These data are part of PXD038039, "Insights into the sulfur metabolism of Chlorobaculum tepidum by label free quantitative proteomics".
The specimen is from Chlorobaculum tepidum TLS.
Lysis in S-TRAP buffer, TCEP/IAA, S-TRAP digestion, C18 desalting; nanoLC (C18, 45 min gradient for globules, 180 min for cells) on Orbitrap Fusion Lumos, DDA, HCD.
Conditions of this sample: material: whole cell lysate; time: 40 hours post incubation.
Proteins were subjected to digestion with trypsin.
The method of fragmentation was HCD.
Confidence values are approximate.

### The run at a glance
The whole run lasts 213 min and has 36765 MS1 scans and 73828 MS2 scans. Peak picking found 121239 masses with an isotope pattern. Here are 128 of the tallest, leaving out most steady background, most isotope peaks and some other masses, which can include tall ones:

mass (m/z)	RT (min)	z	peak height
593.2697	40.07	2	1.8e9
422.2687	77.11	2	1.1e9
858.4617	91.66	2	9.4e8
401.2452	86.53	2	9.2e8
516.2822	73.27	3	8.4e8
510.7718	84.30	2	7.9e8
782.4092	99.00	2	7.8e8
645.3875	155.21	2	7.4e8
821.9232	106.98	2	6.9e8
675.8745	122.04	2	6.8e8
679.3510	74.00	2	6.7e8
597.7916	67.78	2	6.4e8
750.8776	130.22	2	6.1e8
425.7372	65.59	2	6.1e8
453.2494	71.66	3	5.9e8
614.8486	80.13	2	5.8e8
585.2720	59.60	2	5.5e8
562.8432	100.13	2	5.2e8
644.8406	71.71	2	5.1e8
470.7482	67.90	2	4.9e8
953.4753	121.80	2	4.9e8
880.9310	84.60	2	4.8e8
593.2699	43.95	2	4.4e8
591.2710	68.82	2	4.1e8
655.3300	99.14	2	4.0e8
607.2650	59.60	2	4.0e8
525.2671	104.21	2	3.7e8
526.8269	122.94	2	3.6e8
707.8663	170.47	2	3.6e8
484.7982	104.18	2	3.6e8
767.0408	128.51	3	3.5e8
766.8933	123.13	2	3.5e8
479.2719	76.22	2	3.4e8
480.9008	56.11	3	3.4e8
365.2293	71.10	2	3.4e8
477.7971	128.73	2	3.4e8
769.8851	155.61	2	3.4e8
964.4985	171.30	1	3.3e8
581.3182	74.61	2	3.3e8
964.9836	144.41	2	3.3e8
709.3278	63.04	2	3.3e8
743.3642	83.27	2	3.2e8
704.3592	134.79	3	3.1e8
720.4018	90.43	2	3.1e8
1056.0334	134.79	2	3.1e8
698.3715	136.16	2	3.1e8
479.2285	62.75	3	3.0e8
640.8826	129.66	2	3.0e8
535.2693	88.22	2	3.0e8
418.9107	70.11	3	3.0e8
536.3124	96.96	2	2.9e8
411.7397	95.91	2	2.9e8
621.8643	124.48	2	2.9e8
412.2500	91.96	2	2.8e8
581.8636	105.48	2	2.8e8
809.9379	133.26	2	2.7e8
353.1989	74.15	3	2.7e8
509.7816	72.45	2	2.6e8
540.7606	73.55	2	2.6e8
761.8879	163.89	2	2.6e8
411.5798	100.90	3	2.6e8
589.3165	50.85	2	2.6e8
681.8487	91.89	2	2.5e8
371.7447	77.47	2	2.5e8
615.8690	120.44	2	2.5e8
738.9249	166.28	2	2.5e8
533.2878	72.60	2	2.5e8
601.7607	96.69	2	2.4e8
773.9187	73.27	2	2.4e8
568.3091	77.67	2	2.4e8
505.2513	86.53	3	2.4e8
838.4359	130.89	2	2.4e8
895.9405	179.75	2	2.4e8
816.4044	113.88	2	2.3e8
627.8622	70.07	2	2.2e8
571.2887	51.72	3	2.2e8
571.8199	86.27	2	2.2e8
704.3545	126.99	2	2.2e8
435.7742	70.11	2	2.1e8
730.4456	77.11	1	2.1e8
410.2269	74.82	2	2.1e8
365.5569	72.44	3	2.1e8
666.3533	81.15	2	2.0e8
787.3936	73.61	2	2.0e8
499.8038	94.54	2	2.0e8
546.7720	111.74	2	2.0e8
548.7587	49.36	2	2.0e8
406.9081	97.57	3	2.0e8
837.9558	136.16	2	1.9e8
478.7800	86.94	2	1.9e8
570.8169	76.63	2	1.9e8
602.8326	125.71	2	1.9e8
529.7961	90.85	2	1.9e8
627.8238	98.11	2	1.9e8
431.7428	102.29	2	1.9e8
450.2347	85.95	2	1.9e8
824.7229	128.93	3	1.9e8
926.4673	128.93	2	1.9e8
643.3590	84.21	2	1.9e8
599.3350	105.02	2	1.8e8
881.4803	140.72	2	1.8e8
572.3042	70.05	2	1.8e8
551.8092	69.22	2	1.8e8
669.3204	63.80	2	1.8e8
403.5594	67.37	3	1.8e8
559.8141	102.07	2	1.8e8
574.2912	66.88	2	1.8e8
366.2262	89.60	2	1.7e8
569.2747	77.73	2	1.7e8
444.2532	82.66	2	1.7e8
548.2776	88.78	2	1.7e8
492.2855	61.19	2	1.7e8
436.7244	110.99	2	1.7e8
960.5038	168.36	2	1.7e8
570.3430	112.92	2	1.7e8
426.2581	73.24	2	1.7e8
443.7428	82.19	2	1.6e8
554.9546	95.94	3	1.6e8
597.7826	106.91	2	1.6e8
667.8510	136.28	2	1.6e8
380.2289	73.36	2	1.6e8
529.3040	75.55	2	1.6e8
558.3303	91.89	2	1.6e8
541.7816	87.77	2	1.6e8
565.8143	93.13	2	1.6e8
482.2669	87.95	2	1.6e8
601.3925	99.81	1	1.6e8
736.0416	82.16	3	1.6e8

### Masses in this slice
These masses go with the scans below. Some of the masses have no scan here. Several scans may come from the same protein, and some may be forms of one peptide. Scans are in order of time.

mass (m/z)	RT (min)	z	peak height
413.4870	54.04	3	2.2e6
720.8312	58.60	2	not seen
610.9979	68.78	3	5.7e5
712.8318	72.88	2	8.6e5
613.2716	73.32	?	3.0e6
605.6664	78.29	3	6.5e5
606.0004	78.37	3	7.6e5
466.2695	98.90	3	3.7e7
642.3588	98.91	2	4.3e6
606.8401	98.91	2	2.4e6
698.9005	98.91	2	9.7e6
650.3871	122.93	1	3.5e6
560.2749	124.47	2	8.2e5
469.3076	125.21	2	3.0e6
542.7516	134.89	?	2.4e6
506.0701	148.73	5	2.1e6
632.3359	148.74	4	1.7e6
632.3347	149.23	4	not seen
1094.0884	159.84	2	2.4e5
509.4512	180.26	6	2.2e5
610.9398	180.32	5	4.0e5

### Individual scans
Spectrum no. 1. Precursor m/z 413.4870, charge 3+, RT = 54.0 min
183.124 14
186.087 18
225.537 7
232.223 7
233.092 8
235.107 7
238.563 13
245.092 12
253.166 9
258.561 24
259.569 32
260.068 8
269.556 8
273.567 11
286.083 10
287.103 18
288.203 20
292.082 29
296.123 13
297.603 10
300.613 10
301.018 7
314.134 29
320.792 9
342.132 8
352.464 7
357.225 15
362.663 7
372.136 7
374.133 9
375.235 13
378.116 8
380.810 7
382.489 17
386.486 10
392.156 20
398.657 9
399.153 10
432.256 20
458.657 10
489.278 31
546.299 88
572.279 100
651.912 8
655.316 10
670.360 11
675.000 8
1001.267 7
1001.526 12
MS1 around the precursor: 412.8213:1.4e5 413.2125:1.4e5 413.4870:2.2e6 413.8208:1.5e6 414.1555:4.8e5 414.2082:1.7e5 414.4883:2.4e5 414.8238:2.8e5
Explained peaks: none
Peptide: no confident match

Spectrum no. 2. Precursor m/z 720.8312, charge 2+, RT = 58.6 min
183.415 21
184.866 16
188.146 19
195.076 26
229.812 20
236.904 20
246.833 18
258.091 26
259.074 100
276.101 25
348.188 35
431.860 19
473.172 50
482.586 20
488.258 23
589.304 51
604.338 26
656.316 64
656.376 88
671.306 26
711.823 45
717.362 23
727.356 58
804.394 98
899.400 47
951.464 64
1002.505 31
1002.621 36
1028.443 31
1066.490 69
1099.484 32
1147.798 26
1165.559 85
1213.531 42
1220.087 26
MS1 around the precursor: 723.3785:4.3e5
Explained peaks:
488.26,y4+
589.30,y5+ +T
717.36,y6+ +Q
804.39,y7+ +S
951.46,y8+ +F
1066.49,y9+ +D
1165.56,y10+ +V
276.10,b2+ +QM[Oxidation]
258.09,b2-H2O+
259.07,b2-NH3+
473.17,b4-NH3+
711.82,prec-H2O++
Peptide: QM[Oxidation]VDFSQTAQNR, 99%
Protein: Nitroreductase domain-containing protein (CT0814, Q8KE76)

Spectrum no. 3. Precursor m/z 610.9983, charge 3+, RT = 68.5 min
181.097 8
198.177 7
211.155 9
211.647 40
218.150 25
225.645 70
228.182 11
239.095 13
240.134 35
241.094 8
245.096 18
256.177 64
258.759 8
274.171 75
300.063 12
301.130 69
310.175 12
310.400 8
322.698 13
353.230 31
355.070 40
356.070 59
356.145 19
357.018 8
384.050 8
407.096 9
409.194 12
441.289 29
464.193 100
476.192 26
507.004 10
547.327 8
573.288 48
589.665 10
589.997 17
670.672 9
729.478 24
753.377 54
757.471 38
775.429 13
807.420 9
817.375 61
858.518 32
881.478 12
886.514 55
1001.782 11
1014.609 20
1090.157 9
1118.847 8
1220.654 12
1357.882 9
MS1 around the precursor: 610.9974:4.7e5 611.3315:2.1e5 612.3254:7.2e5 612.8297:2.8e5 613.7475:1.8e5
Explained peaks:
218.15,y2+ +AK
573.29,y5+ +PEE
817.38,y7+ +PM[Oxidation]
409.19,y7++
256.18,b2+ +RV
353.23,b3+ +P
225.65,b4++ +P
274.17,b5++ +P
322.70,b6++ +P
757.47,b7+ +I
886.51,b8+ +E
1014.61,b9+ +K
807.42,b14++
753.38,y7-CH4SO+
881.48,y8-CH4SO+
1220.65,y11-CH4SO+
228.18,a2+
729.48,a7+
858.52,a8+
589.67,prec-CH4SO+++
245.10,internal-PM[Oxidation]
356.15,internal-PEE
590.00,prec-CH4SO+++ M+1
Peptide: RVPPPPIEKPM[Oxidation]PEEAK, 99%
Protein: Nitroreductase domain-containing protein (CT0814, Q8KE76)

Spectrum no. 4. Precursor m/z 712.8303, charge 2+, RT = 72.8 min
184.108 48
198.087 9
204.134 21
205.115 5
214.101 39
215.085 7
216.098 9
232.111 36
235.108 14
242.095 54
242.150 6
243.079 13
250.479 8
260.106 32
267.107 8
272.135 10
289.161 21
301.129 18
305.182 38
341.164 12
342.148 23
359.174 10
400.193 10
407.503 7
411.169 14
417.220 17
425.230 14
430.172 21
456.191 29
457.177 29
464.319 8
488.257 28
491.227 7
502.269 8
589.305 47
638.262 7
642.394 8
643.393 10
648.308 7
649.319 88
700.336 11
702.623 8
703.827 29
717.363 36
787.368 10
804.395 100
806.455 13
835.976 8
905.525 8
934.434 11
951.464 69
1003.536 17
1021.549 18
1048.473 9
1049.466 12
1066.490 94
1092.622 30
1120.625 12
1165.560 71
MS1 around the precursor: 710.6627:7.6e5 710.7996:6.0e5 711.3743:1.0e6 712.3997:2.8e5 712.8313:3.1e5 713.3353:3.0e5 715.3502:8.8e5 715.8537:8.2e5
Relative to scan 2, the neutral mass is about 16.00 Da lighter. Recurring here: that scan's y4+, y5+, y6+, y7+, y8+, y9+ and y10+. Moved by the same mass: scan 2's b2+ to 260.11.
Explained peaks:
289.16,y2+ +NR
417.22,y3+ +Q
488.26,y4+ +A
589.31,y5+ +T
717.36,y6+ +Q
804.40,y7+ +S
951.46,y8+ +F
1066.49,y9+ +D
1165.56,y10+ +V
260.11,b2+ +QM
359.17,b3+ +V
272.14,y2-NH3+
400.19,y3-NH3+
700.34,y6-NH3+
787.37,y7-NH3+
934.43,y8-NH3+
1048.47,y9-H2O+
1049.47,y9-NH3+
242.10,b2-H2O+
243.08,b2-NH3+
341.16,b3-H2O+
342.15,b3-NH3+
456.19,b4-H2O+
457.18,b4-NH3+
232.11,a2+
703.83,prec-H2O++
198.09,internal-SQ-H2O
216.10,internal-SQ
235.11,internal-FS
Peptide: QMVDFSQTAQNR, 99%
Protein: Nitroreductase domain-containing protein (CT0814, Q8KE76)

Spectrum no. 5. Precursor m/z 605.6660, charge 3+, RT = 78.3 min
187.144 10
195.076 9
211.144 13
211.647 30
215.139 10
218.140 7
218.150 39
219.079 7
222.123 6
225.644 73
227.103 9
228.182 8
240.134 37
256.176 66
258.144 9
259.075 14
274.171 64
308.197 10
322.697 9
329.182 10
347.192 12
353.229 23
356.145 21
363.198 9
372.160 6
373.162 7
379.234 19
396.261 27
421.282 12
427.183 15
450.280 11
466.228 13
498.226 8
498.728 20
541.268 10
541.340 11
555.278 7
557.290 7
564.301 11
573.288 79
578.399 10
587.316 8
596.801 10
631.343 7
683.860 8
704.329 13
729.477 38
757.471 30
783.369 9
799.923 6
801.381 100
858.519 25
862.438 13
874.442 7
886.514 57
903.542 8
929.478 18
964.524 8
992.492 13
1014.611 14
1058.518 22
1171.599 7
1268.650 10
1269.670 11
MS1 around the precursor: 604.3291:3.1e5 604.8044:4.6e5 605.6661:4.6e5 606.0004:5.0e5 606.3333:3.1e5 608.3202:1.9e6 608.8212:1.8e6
Against scan 3, the neutral mass is about 16.00 Da lighter. Recurring here: scan 3's b4++, b5++, b6++, b7+, b8+, b9+, y2+ and y5+. Shifted by that mass: that scan's y7+ to 801.38.
Explained peaks:
218.15,y2+ +AK
347.19,y3+ +E
573.29,y5+ +PE
704.33,y6+ +M
801.38,y7+ +P
929.48,y8+ +K
1058.52,y9+ +E
1171.60,y10+ +I
1268.65,y11+ +P
256.18,b2+ +RV
353.23,b3+ +P
450.28,b4+ +P
225.64,b4++
274.17,b5++ +P
322.70,b6++ +P
757.47,b7+ +I
886.51,b8+ +E
1014.61,b9+ +K
329.18,y3-H2O+
555.28,y5-H2O+
783.37,y7-H2O+
228.18,a2+
729.48,a7+
858.52,a8+
211.14,internal-PI
227.10,internal-PE
240.13,internal-EK-H2O
258.14,internal-EK
308.20,internal-PPI
356.15,internal-PEE
427.18,internal-PEEA
631.34,internal-PPPPIE
Peptide: RVPPPPIEKPMPEEAK, 99%
Protein: Nitroreductase domain-containing protein (CT0814, Q8KE76)

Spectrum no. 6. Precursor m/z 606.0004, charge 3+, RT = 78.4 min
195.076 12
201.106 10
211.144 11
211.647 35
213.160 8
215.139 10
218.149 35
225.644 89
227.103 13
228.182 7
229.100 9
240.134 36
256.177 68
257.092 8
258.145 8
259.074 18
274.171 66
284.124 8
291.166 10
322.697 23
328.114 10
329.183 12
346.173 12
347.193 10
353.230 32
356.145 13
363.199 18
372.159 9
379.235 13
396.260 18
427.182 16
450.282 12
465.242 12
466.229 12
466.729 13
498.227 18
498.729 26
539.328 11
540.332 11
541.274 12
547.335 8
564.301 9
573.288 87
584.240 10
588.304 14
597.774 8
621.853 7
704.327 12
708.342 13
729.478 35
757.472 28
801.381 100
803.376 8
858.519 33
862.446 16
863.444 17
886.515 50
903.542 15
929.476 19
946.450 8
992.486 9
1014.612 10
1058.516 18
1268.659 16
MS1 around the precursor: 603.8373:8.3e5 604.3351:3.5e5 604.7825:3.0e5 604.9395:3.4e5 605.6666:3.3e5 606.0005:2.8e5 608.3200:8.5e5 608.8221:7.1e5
Explained peaks:
218.15,y2+ +AK
347.19,y3+ +E
573.29,y5+ +PE
704.33,y6+ +M
801.38,y7+ +P
929.48,y8+ +K
465.24,y8++
1058.52,y9+ +E
1268.66,y11+ +PI
256.18,b2+ +RV
353.23,b3+ +P
450.28,b4+ +P
225.64,b4++
547.34,b5+ +P
274.17,b5++
322.70,b6++ +P
757.47,b7+ +I
886.52,b8+ +E
1014.61,b9+ +K
621.85,b11++ +PM
329.18,y3-H2O+
228.18,a2+
729.48,a7+
858.52,a8+
201.11,internal-PM-CO
211.14,internal-PI
227.10,internal-PE
229.10,internal-PM
240.13,internal-EK-H2O
258.15,internal-EK
356.15,internal-PEE
427.18,internal-PEEA
584.24,internal-PMPEE
Peptide: RVPPPPIEKPMPEEAK as its M+1 isotope, 99%
Protein: Nitroreductase domain-containing protein (CT0814, Q8KE76)

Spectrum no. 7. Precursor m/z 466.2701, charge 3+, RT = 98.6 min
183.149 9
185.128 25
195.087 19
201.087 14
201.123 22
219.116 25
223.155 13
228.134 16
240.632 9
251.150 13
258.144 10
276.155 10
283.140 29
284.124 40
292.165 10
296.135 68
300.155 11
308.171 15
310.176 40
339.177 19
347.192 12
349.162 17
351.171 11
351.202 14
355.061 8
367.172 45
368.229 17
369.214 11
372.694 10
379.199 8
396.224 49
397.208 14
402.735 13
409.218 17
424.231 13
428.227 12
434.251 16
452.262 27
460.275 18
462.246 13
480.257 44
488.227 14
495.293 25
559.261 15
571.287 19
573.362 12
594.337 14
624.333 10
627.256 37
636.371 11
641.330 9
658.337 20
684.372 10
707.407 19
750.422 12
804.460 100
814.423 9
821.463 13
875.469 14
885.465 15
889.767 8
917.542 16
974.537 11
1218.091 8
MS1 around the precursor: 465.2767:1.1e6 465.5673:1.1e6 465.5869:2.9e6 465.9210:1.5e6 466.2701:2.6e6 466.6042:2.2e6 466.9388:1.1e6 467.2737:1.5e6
Explained peaks:
310.18,y2+ +YK
636.37,y5+ +NLV
707.41,y6+ +A
804.46,y7+ +P
402.74,y7++
917.54,y8+ +I
185.13,b2+ +IA
480.26,b5+ +TGH
240.63,b5++
875.47,b9+
292.17,y2-H2O+
462.25,b5-H2O+
452.26,a5+
283.14,internal-PAN
296.14,internal-TGH
308.17,internal-GHI
367.17,internal-ATGH
396.22,internal-IPAN
409.22,internal-TGHI
495.29,internal-PANLV
Peptide: IATGHIPANLVYK, 99%
Protein: HIT family protein (CT0058, Q8KGB0)
Looks chimeric with: LPADIAGVVAHGM[Oxidation]K, 3+, precursor 465.59. Ions: y3+ 351.17, b4+ 397.21, y4+ 488.23, y5+ 559.26, y6+ 658.34, y8+ 814.42, y9+ 885.47

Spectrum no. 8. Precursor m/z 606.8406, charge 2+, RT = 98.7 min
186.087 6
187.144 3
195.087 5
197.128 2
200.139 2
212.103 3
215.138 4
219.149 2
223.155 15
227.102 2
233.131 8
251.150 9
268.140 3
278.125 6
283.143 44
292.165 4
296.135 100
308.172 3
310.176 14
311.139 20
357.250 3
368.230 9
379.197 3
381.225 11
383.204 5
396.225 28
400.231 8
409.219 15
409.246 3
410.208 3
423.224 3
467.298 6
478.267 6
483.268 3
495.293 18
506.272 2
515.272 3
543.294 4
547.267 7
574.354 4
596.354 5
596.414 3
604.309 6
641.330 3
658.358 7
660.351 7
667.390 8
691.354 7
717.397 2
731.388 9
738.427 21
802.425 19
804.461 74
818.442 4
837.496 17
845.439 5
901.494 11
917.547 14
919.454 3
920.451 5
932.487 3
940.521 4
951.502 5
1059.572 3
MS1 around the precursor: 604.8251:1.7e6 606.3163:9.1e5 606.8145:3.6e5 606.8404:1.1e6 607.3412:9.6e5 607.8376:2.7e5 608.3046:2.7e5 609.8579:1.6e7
Relative to scan 7, the neutral mass is about 184.12 Da lighter. The two peak together, so the shorter may have broken off the longer in the ion source. The peaks in common include that scan's y2+, y7+ and y8+. Moved by the same mass: scan 7's b5+ to 296.14 (b3+ here), b9+ to 691.35 (b7+ here).
Explained peaks:
310.18,y2+ +YK
409.25,y3+ +V
804.46,y7+
917.55,y8+ +I
296.14,b3+ +TGH
409.22,b4+ +I
506.27,b5+ +P
691.35,b7+ +AN
292.17,y2-H2O+
278.13,b3-H2O+
268.14,a3+
381.23,a4+
308.17,internal-GHI
396.23,internal-IPAN
495.29,internal-PANLV
658.36,internal-PANLVY
Peptide: TGHIPANLVYK, 99%
Protein: HIT family protein (CT0058, Q8KGB0)

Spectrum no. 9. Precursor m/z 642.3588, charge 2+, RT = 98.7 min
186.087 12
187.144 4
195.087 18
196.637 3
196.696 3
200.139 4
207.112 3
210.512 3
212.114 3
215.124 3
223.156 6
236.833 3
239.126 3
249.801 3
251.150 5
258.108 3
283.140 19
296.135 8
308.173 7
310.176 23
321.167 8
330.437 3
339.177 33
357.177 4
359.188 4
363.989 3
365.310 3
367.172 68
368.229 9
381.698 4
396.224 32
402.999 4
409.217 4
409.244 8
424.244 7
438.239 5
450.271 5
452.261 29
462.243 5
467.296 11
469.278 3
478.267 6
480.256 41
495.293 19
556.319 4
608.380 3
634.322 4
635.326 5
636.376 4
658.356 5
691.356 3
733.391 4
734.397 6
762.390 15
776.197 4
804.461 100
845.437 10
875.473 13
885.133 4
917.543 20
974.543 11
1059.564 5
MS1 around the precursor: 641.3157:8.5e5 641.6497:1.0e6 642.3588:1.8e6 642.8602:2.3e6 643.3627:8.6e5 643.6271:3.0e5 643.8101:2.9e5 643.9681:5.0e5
Against scan 8, the neutral mass is about 71.04 Da heavier. The two peak together, so the shorter may have broken off the longer in the ion source. Recurring here: that scan's y2+, y3+, y7+ and y8+. Moved by the same mass: scan 8's b3+ to 367.17 (b4+ here), b4+ to 480.26 (b5+ here), b7+ to 762.39 (b8+ here).
Explained peaks:
310.18,y2+ +YK
409.24,y3+ +V
636.38,y5+ +NL
804.46,y7+ +PA
917.54,y8+ +I
556.32,y10++ +GH
367.17,b4+
480.26,b5+ +I
762.39,b8+ +PAN
381.70,b8++
875.47,b9+ +L
438.24,b9++
974.54,b10+ +V
462.24,b5-H2O+
339.18,a4+
452.26,a5+
734.40,a8+
186.09,internal-AN
195.09,internal-GH
223.16,internal-HI-CO
251.15,internal-HI
283.14,internal-PAN
296.14,internal-TGH
308.17,internal-GHI
396.22,internal-IPAN
409.22,internal-TGHI
495.29,internal-PANLV
658.36,internal-PANLVY
Peptide: ATGHIPANLVYK, 99%
Protein: HIT family protein (CT0058, Q8KGB0)

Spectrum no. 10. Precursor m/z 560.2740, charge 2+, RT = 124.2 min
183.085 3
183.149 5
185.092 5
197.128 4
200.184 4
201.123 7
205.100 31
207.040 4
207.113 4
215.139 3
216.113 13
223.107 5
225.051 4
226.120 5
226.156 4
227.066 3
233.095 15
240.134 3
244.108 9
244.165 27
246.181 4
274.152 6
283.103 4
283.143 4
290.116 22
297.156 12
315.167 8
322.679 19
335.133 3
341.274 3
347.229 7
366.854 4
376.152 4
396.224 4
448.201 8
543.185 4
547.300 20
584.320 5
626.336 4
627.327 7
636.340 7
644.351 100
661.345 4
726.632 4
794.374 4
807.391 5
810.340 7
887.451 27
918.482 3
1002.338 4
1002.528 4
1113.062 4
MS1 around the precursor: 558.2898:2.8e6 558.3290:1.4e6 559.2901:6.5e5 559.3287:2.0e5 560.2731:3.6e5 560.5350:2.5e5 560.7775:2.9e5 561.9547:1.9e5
Explained peaks:
547.30,y5+
274.15,y5++
644.35,y6+ +P
322.68,y6++
887.45,y8+ +GW
233.10,b2+ +TM
290.12,b3+ +G
627.33,y6-NH3+
205.10,a2+
216.11,internal-GW-CO
244.11,internal-GW
Peptide: TMGWPPFAGR, 90%
Protein: HIT family protein (CT0058, Q8KGB0)

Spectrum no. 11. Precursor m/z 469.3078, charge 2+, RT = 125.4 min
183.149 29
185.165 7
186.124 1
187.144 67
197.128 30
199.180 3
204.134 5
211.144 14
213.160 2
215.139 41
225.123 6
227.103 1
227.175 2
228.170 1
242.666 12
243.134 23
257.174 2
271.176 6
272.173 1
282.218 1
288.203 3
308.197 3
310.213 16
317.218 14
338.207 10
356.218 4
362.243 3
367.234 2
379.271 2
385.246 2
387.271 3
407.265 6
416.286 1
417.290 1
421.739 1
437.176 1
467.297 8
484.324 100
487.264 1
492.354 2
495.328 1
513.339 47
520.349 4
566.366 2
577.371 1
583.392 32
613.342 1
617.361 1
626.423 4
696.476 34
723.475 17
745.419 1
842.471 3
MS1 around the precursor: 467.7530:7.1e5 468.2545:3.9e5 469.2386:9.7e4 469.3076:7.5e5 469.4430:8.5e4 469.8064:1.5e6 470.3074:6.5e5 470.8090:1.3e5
Explained peaks:
204.13,y2+ +GK
317.22,y3+ +I
416.29,y4+ +V
513.34,y5+ +P
257.17,y5++
626.42,y6+ +L
723.48,y7+ +P
362.24,y7++
215.14,b2+ +TI
186.12,y2-H2O+
197.13,b2-H2O+
407.27,b4-H2O+
187.14,a2+
183.15,internal-IP-CO
185.17,internal-VI-CO
211.14,internal-IP
213.16,internal-VI
308.20,internal-PLP
310.21,internal-LPV
367.23,internal-PVIG
520.35,internal-PLPVI
577.37,internal-PLPVIG
Peptide: TIPLPVIGK, 99%
Protein: Nitroreductase domain-containing protein (CT0814, Q8KE76)
Looks chimeric with: ELIVPVIR, 2+, precursor 469.81. Ions: b2+ 243.13, y2+ 288.20, b3+ 356.22, y3+ 387.27, y4+ 484.32, y5+ 583.39, y6+ 696.48

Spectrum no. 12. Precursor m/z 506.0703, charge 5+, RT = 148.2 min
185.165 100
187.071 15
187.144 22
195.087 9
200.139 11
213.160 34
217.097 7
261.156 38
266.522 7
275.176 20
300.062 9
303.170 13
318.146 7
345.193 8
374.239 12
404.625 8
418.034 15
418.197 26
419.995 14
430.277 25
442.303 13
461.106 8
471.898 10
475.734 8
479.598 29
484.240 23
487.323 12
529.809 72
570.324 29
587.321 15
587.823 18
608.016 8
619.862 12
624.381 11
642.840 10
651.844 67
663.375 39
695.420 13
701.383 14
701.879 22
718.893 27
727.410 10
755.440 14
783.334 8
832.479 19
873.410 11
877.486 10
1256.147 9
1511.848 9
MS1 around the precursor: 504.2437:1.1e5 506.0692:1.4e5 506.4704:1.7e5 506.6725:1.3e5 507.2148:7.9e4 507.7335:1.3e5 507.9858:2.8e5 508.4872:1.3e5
Explained peaks:
261.16,y3+ +GGK
374.24,y4+ +I
487.32,y5+ +L
624.38,y6+ +H
695.42,y7+ +A
832.48,y8+ +H
570.32,y11++ +GHI
619.86,y12++ +V
663.38,y13++ +S
727.41,y14++ +Q
213.16,b2+ +LV
718.89,y14-NH3++
185.17,a2+
Peptide: LVFNNGEDALQSVGHIHAHLIGGK, 90%
Protein: HIT family protein (CT0058, Q8KGB0)

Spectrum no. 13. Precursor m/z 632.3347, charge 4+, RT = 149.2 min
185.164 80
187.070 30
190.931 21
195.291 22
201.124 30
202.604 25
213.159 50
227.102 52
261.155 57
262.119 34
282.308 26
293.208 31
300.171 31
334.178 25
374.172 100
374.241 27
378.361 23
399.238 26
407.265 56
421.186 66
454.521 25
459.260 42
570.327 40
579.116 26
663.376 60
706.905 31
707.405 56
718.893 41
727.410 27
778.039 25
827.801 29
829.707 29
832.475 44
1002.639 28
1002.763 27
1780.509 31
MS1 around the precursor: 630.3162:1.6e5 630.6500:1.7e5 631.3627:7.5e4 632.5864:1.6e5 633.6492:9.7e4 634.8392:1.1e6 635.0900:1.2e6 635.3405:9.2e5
Same neutral mass as scan 12, at another charge. The peaks in common include that scan's b2+, y3+, y4+, y8+, y11++, y13++ and y14++.
Explained peaks:
261.16,y3+ +GGK
374.24,y4+ +I
832.48,y8+
570.33,y11++ +GHI
663.38,y13++ +SV
727.41,y14++ +Q
213.16,b2+ +LV
718.89,y14-NH3++
185.16,a2+
Peptide: LVFNNGEDALQSVGHIHAHLIGGK, 90%
Protein: HIT family protein (CT0058, Q8KGB0)

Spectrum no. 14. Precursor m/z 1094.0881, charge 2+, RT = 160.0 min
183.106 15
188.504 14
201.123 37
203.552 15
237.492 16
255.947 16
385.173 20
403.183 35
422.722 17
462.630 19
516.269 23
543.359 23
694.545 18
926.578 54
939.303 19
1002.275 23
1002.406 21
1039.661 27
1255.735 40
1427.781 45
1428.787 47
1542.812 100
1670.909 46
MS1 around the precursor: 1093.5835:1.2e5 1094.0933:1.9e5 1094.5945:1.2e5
Explained peaks:
543.36,y5+
926.58,y9+
1039.66,y10+ +I
1255.74,y12+ +SE
1427.78,y14+ +GD
1542.81,y15+ +D
1670.91,y16+ +K
201.12,b2+ +SL
403.18,b4+ +SD
516.27,b5+ +L
385.17,b4-H2O+
1428.79,y14+ M+1
Peptide: SLSDLKDGDSEIAAQILLAAR as its M+1 isotope, 90%
Protein: HIT family protein (CT0058, Q8KGB0)

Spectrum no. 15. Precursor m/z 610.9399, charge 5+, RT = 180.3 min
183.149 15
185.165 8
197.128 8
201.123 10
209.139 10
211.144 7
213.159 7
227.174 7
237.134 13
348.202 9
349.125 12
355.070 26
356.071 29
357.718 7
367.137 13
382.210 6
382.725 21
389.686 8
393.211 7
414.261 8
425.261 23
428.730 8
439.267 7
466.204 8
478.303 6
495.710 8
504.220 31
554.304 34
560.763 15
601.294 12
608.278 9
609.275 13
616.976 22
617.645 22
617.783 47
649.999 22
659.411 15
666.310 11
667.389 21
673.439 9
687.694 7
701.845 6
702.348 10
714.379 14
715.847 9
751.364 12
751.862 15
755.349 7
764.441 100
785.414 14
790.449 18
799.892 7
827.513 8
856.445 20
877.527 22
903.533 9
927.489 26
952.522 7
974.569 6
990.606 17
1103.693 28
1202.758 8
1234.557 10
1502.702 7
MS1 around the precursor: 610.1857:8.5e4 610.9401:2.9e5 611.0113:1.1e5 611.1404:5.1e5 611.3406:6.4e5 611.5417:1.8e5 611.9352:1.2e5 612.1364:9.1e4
Explained peaks:
425.26,y3+ +HIR
554.30,y4+ +E
667.39,y5+ +L
764.44,y6+ +P
382.73,y6++
877.53,y7+ +I
439.27,y7++
990.61,y8+ +I
1103.69,y9+ +L
1202.76,y10+ +V
367.14,b3+ +NDH
466.20,b4+ +V
608.28,b6+ +AA
755.35,b7+ +F
504.22,b9++ +HD
560.76,b10++ +I
1234.56,b11+ +N
617.78,b11++
666.31,b12++ +P
715.85,b13++ +V
751.36,b14++ +A
799.89,b15++ +P
616.98,b17+++ +IH
650.00,b18+++ +V
687.69,b19+++ +L
349.13,b3-H2O+
495.71,b9-NH3++
609.28,b11-NH3++
183.15,internal-PI-CO
185.17,internal-VL-CO
197.13,internal-PV
209.14,internal-HV-CO
211.14,internal-PI
213.16,internal-VL
227.17,internal-LI
237.13,internal-HV
348.20,internal-PIH
382.21,internal-NPVA
478.30,internal-PVAPI
673.44,internal-PIHVLI
751.86,b14++ M+1
Peptide: NDHVAAFHDINPVAPIHVLIIPLEHIR, 99%
Protein: HIT family protein (CT0058, Q8KGB0)

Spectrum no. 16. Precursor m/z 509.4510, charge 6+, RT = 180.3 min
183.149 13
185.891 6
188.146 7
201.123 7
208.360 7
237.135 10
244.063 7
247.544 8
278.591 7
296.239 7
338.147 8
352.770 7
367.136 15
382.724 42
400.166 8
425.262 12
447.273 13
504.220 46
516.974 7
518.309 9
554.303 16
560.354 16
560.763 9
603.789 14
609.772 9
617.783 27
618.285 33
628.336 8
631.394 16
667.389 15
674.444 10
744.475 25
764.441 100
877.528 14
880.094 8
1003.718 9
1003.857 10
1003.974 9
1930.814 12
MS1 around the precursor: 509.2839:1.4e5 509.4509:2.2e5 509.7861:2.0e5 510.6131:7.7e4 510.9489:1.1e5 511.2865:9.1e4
Explained peaks:
425.26,y3+ +HIR
554.30,y4+ +E
667.39,y5+ +L
764.44,y6+ +P
382.72,y6++
877.53,y7+ +I
367.14,b3+ +NDH
504.22,b9++
560.76,b10++ +I
617.78,b11++ +N
237.14,internal-HV
447.27,internal-PIHV
560.35,internal-PIHVL
618.29,b11++ M+1
Peptide: NDHVAAFHDINPVAPIHVLIIPLEHIR as its M+1 isotope, 90%
Protein: HIT family protein (CT0058, Q8KGB0)

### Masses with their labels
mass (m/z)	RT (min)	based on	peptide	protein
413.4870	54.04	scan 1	unassigned	-
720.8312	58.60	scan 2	QM[Oxidation]VDFSQTAQNR	Nitroreductase domain-containing protein (Q8KE76)
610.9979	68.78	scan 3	RVPPPPIEKPM[Oxidation]PEEAK	Nitroreductase domain-containing protein (Q8KE76)
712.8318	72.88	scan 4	QMVDFSQTAQNR	Nitroreductase domain-containing protein (Q8KE76)
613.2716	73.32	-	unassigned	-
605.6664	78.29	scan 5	RVPPPPIEKPMPEEAK	Nitroreductase domain-containing protein (Q8KE76)
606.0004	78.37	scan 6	RVPPPPIEKPMPEEAK as its M+1 isotope	Nitroreductase domain-containing protein (Q8KE76)
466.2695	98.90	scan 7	IATGHIPANLVYK	HIT family protein (Q8KGB0)
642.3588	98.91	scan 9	ATGHIPANLVYK	HIT family protein (Q8KGB0)
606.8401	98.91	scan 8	TGHIPANLVYK	HIT family protein (Q8KGB0)
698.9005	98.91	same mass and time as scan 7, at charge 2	IATGHIPANLVYK	HIT family protein (Q8KGB0)
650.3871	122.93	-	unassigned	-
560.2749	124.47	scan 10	TMGWPPFAGR	HIT family protein (Q8KGB0)
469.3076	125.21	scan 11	TIPLPVIGK	Nitroreductase domain-containing protein (Q8KE76)
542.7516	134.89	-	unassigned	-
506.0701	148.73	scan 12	LVFNNGEDALQSVGHIHAHLIGGK	HIT family protein (Q8KGB0)
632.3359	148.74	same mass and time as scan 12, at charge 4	LVFNNGEDALQSVGHIHAHLIGGK	HIT family protein (Q8KGB0)
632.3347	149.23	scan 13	LVFNNGEDALQSVGHIHAHLIGGK	HIT family protein (Q8KGB0)
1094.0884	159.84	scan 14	SLSDLKDGDSEIAAQILLAAR as its M+1 isotope	HIT family protein (Q8KGB0)
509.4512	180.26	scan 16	NDHVAAFHDINPVAPIHVLIIPLEHIR as its M+1 isotope	HIT family protein (Q8KGB0)
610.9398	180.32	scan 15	NDHVAAFHDINPVAPIHVLIIPLEHIR	HIT family protein (Q8KGB0)

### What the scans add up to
- Scans 2, 3, 4, 5, 6 and 11: 3 peptides of Nitroreductase domain-containing protein (CT0814, Q8KE76). These scans cover residues 18-54 of its 251 residues.
- Scans 7, 8, 9, 10, 12, 13, 14, 15 and 16: 7 peptides of HIT family protein (CT0058, Q8KGB0). These scans cover residues 13-73 and 88-121 of its 128 residues.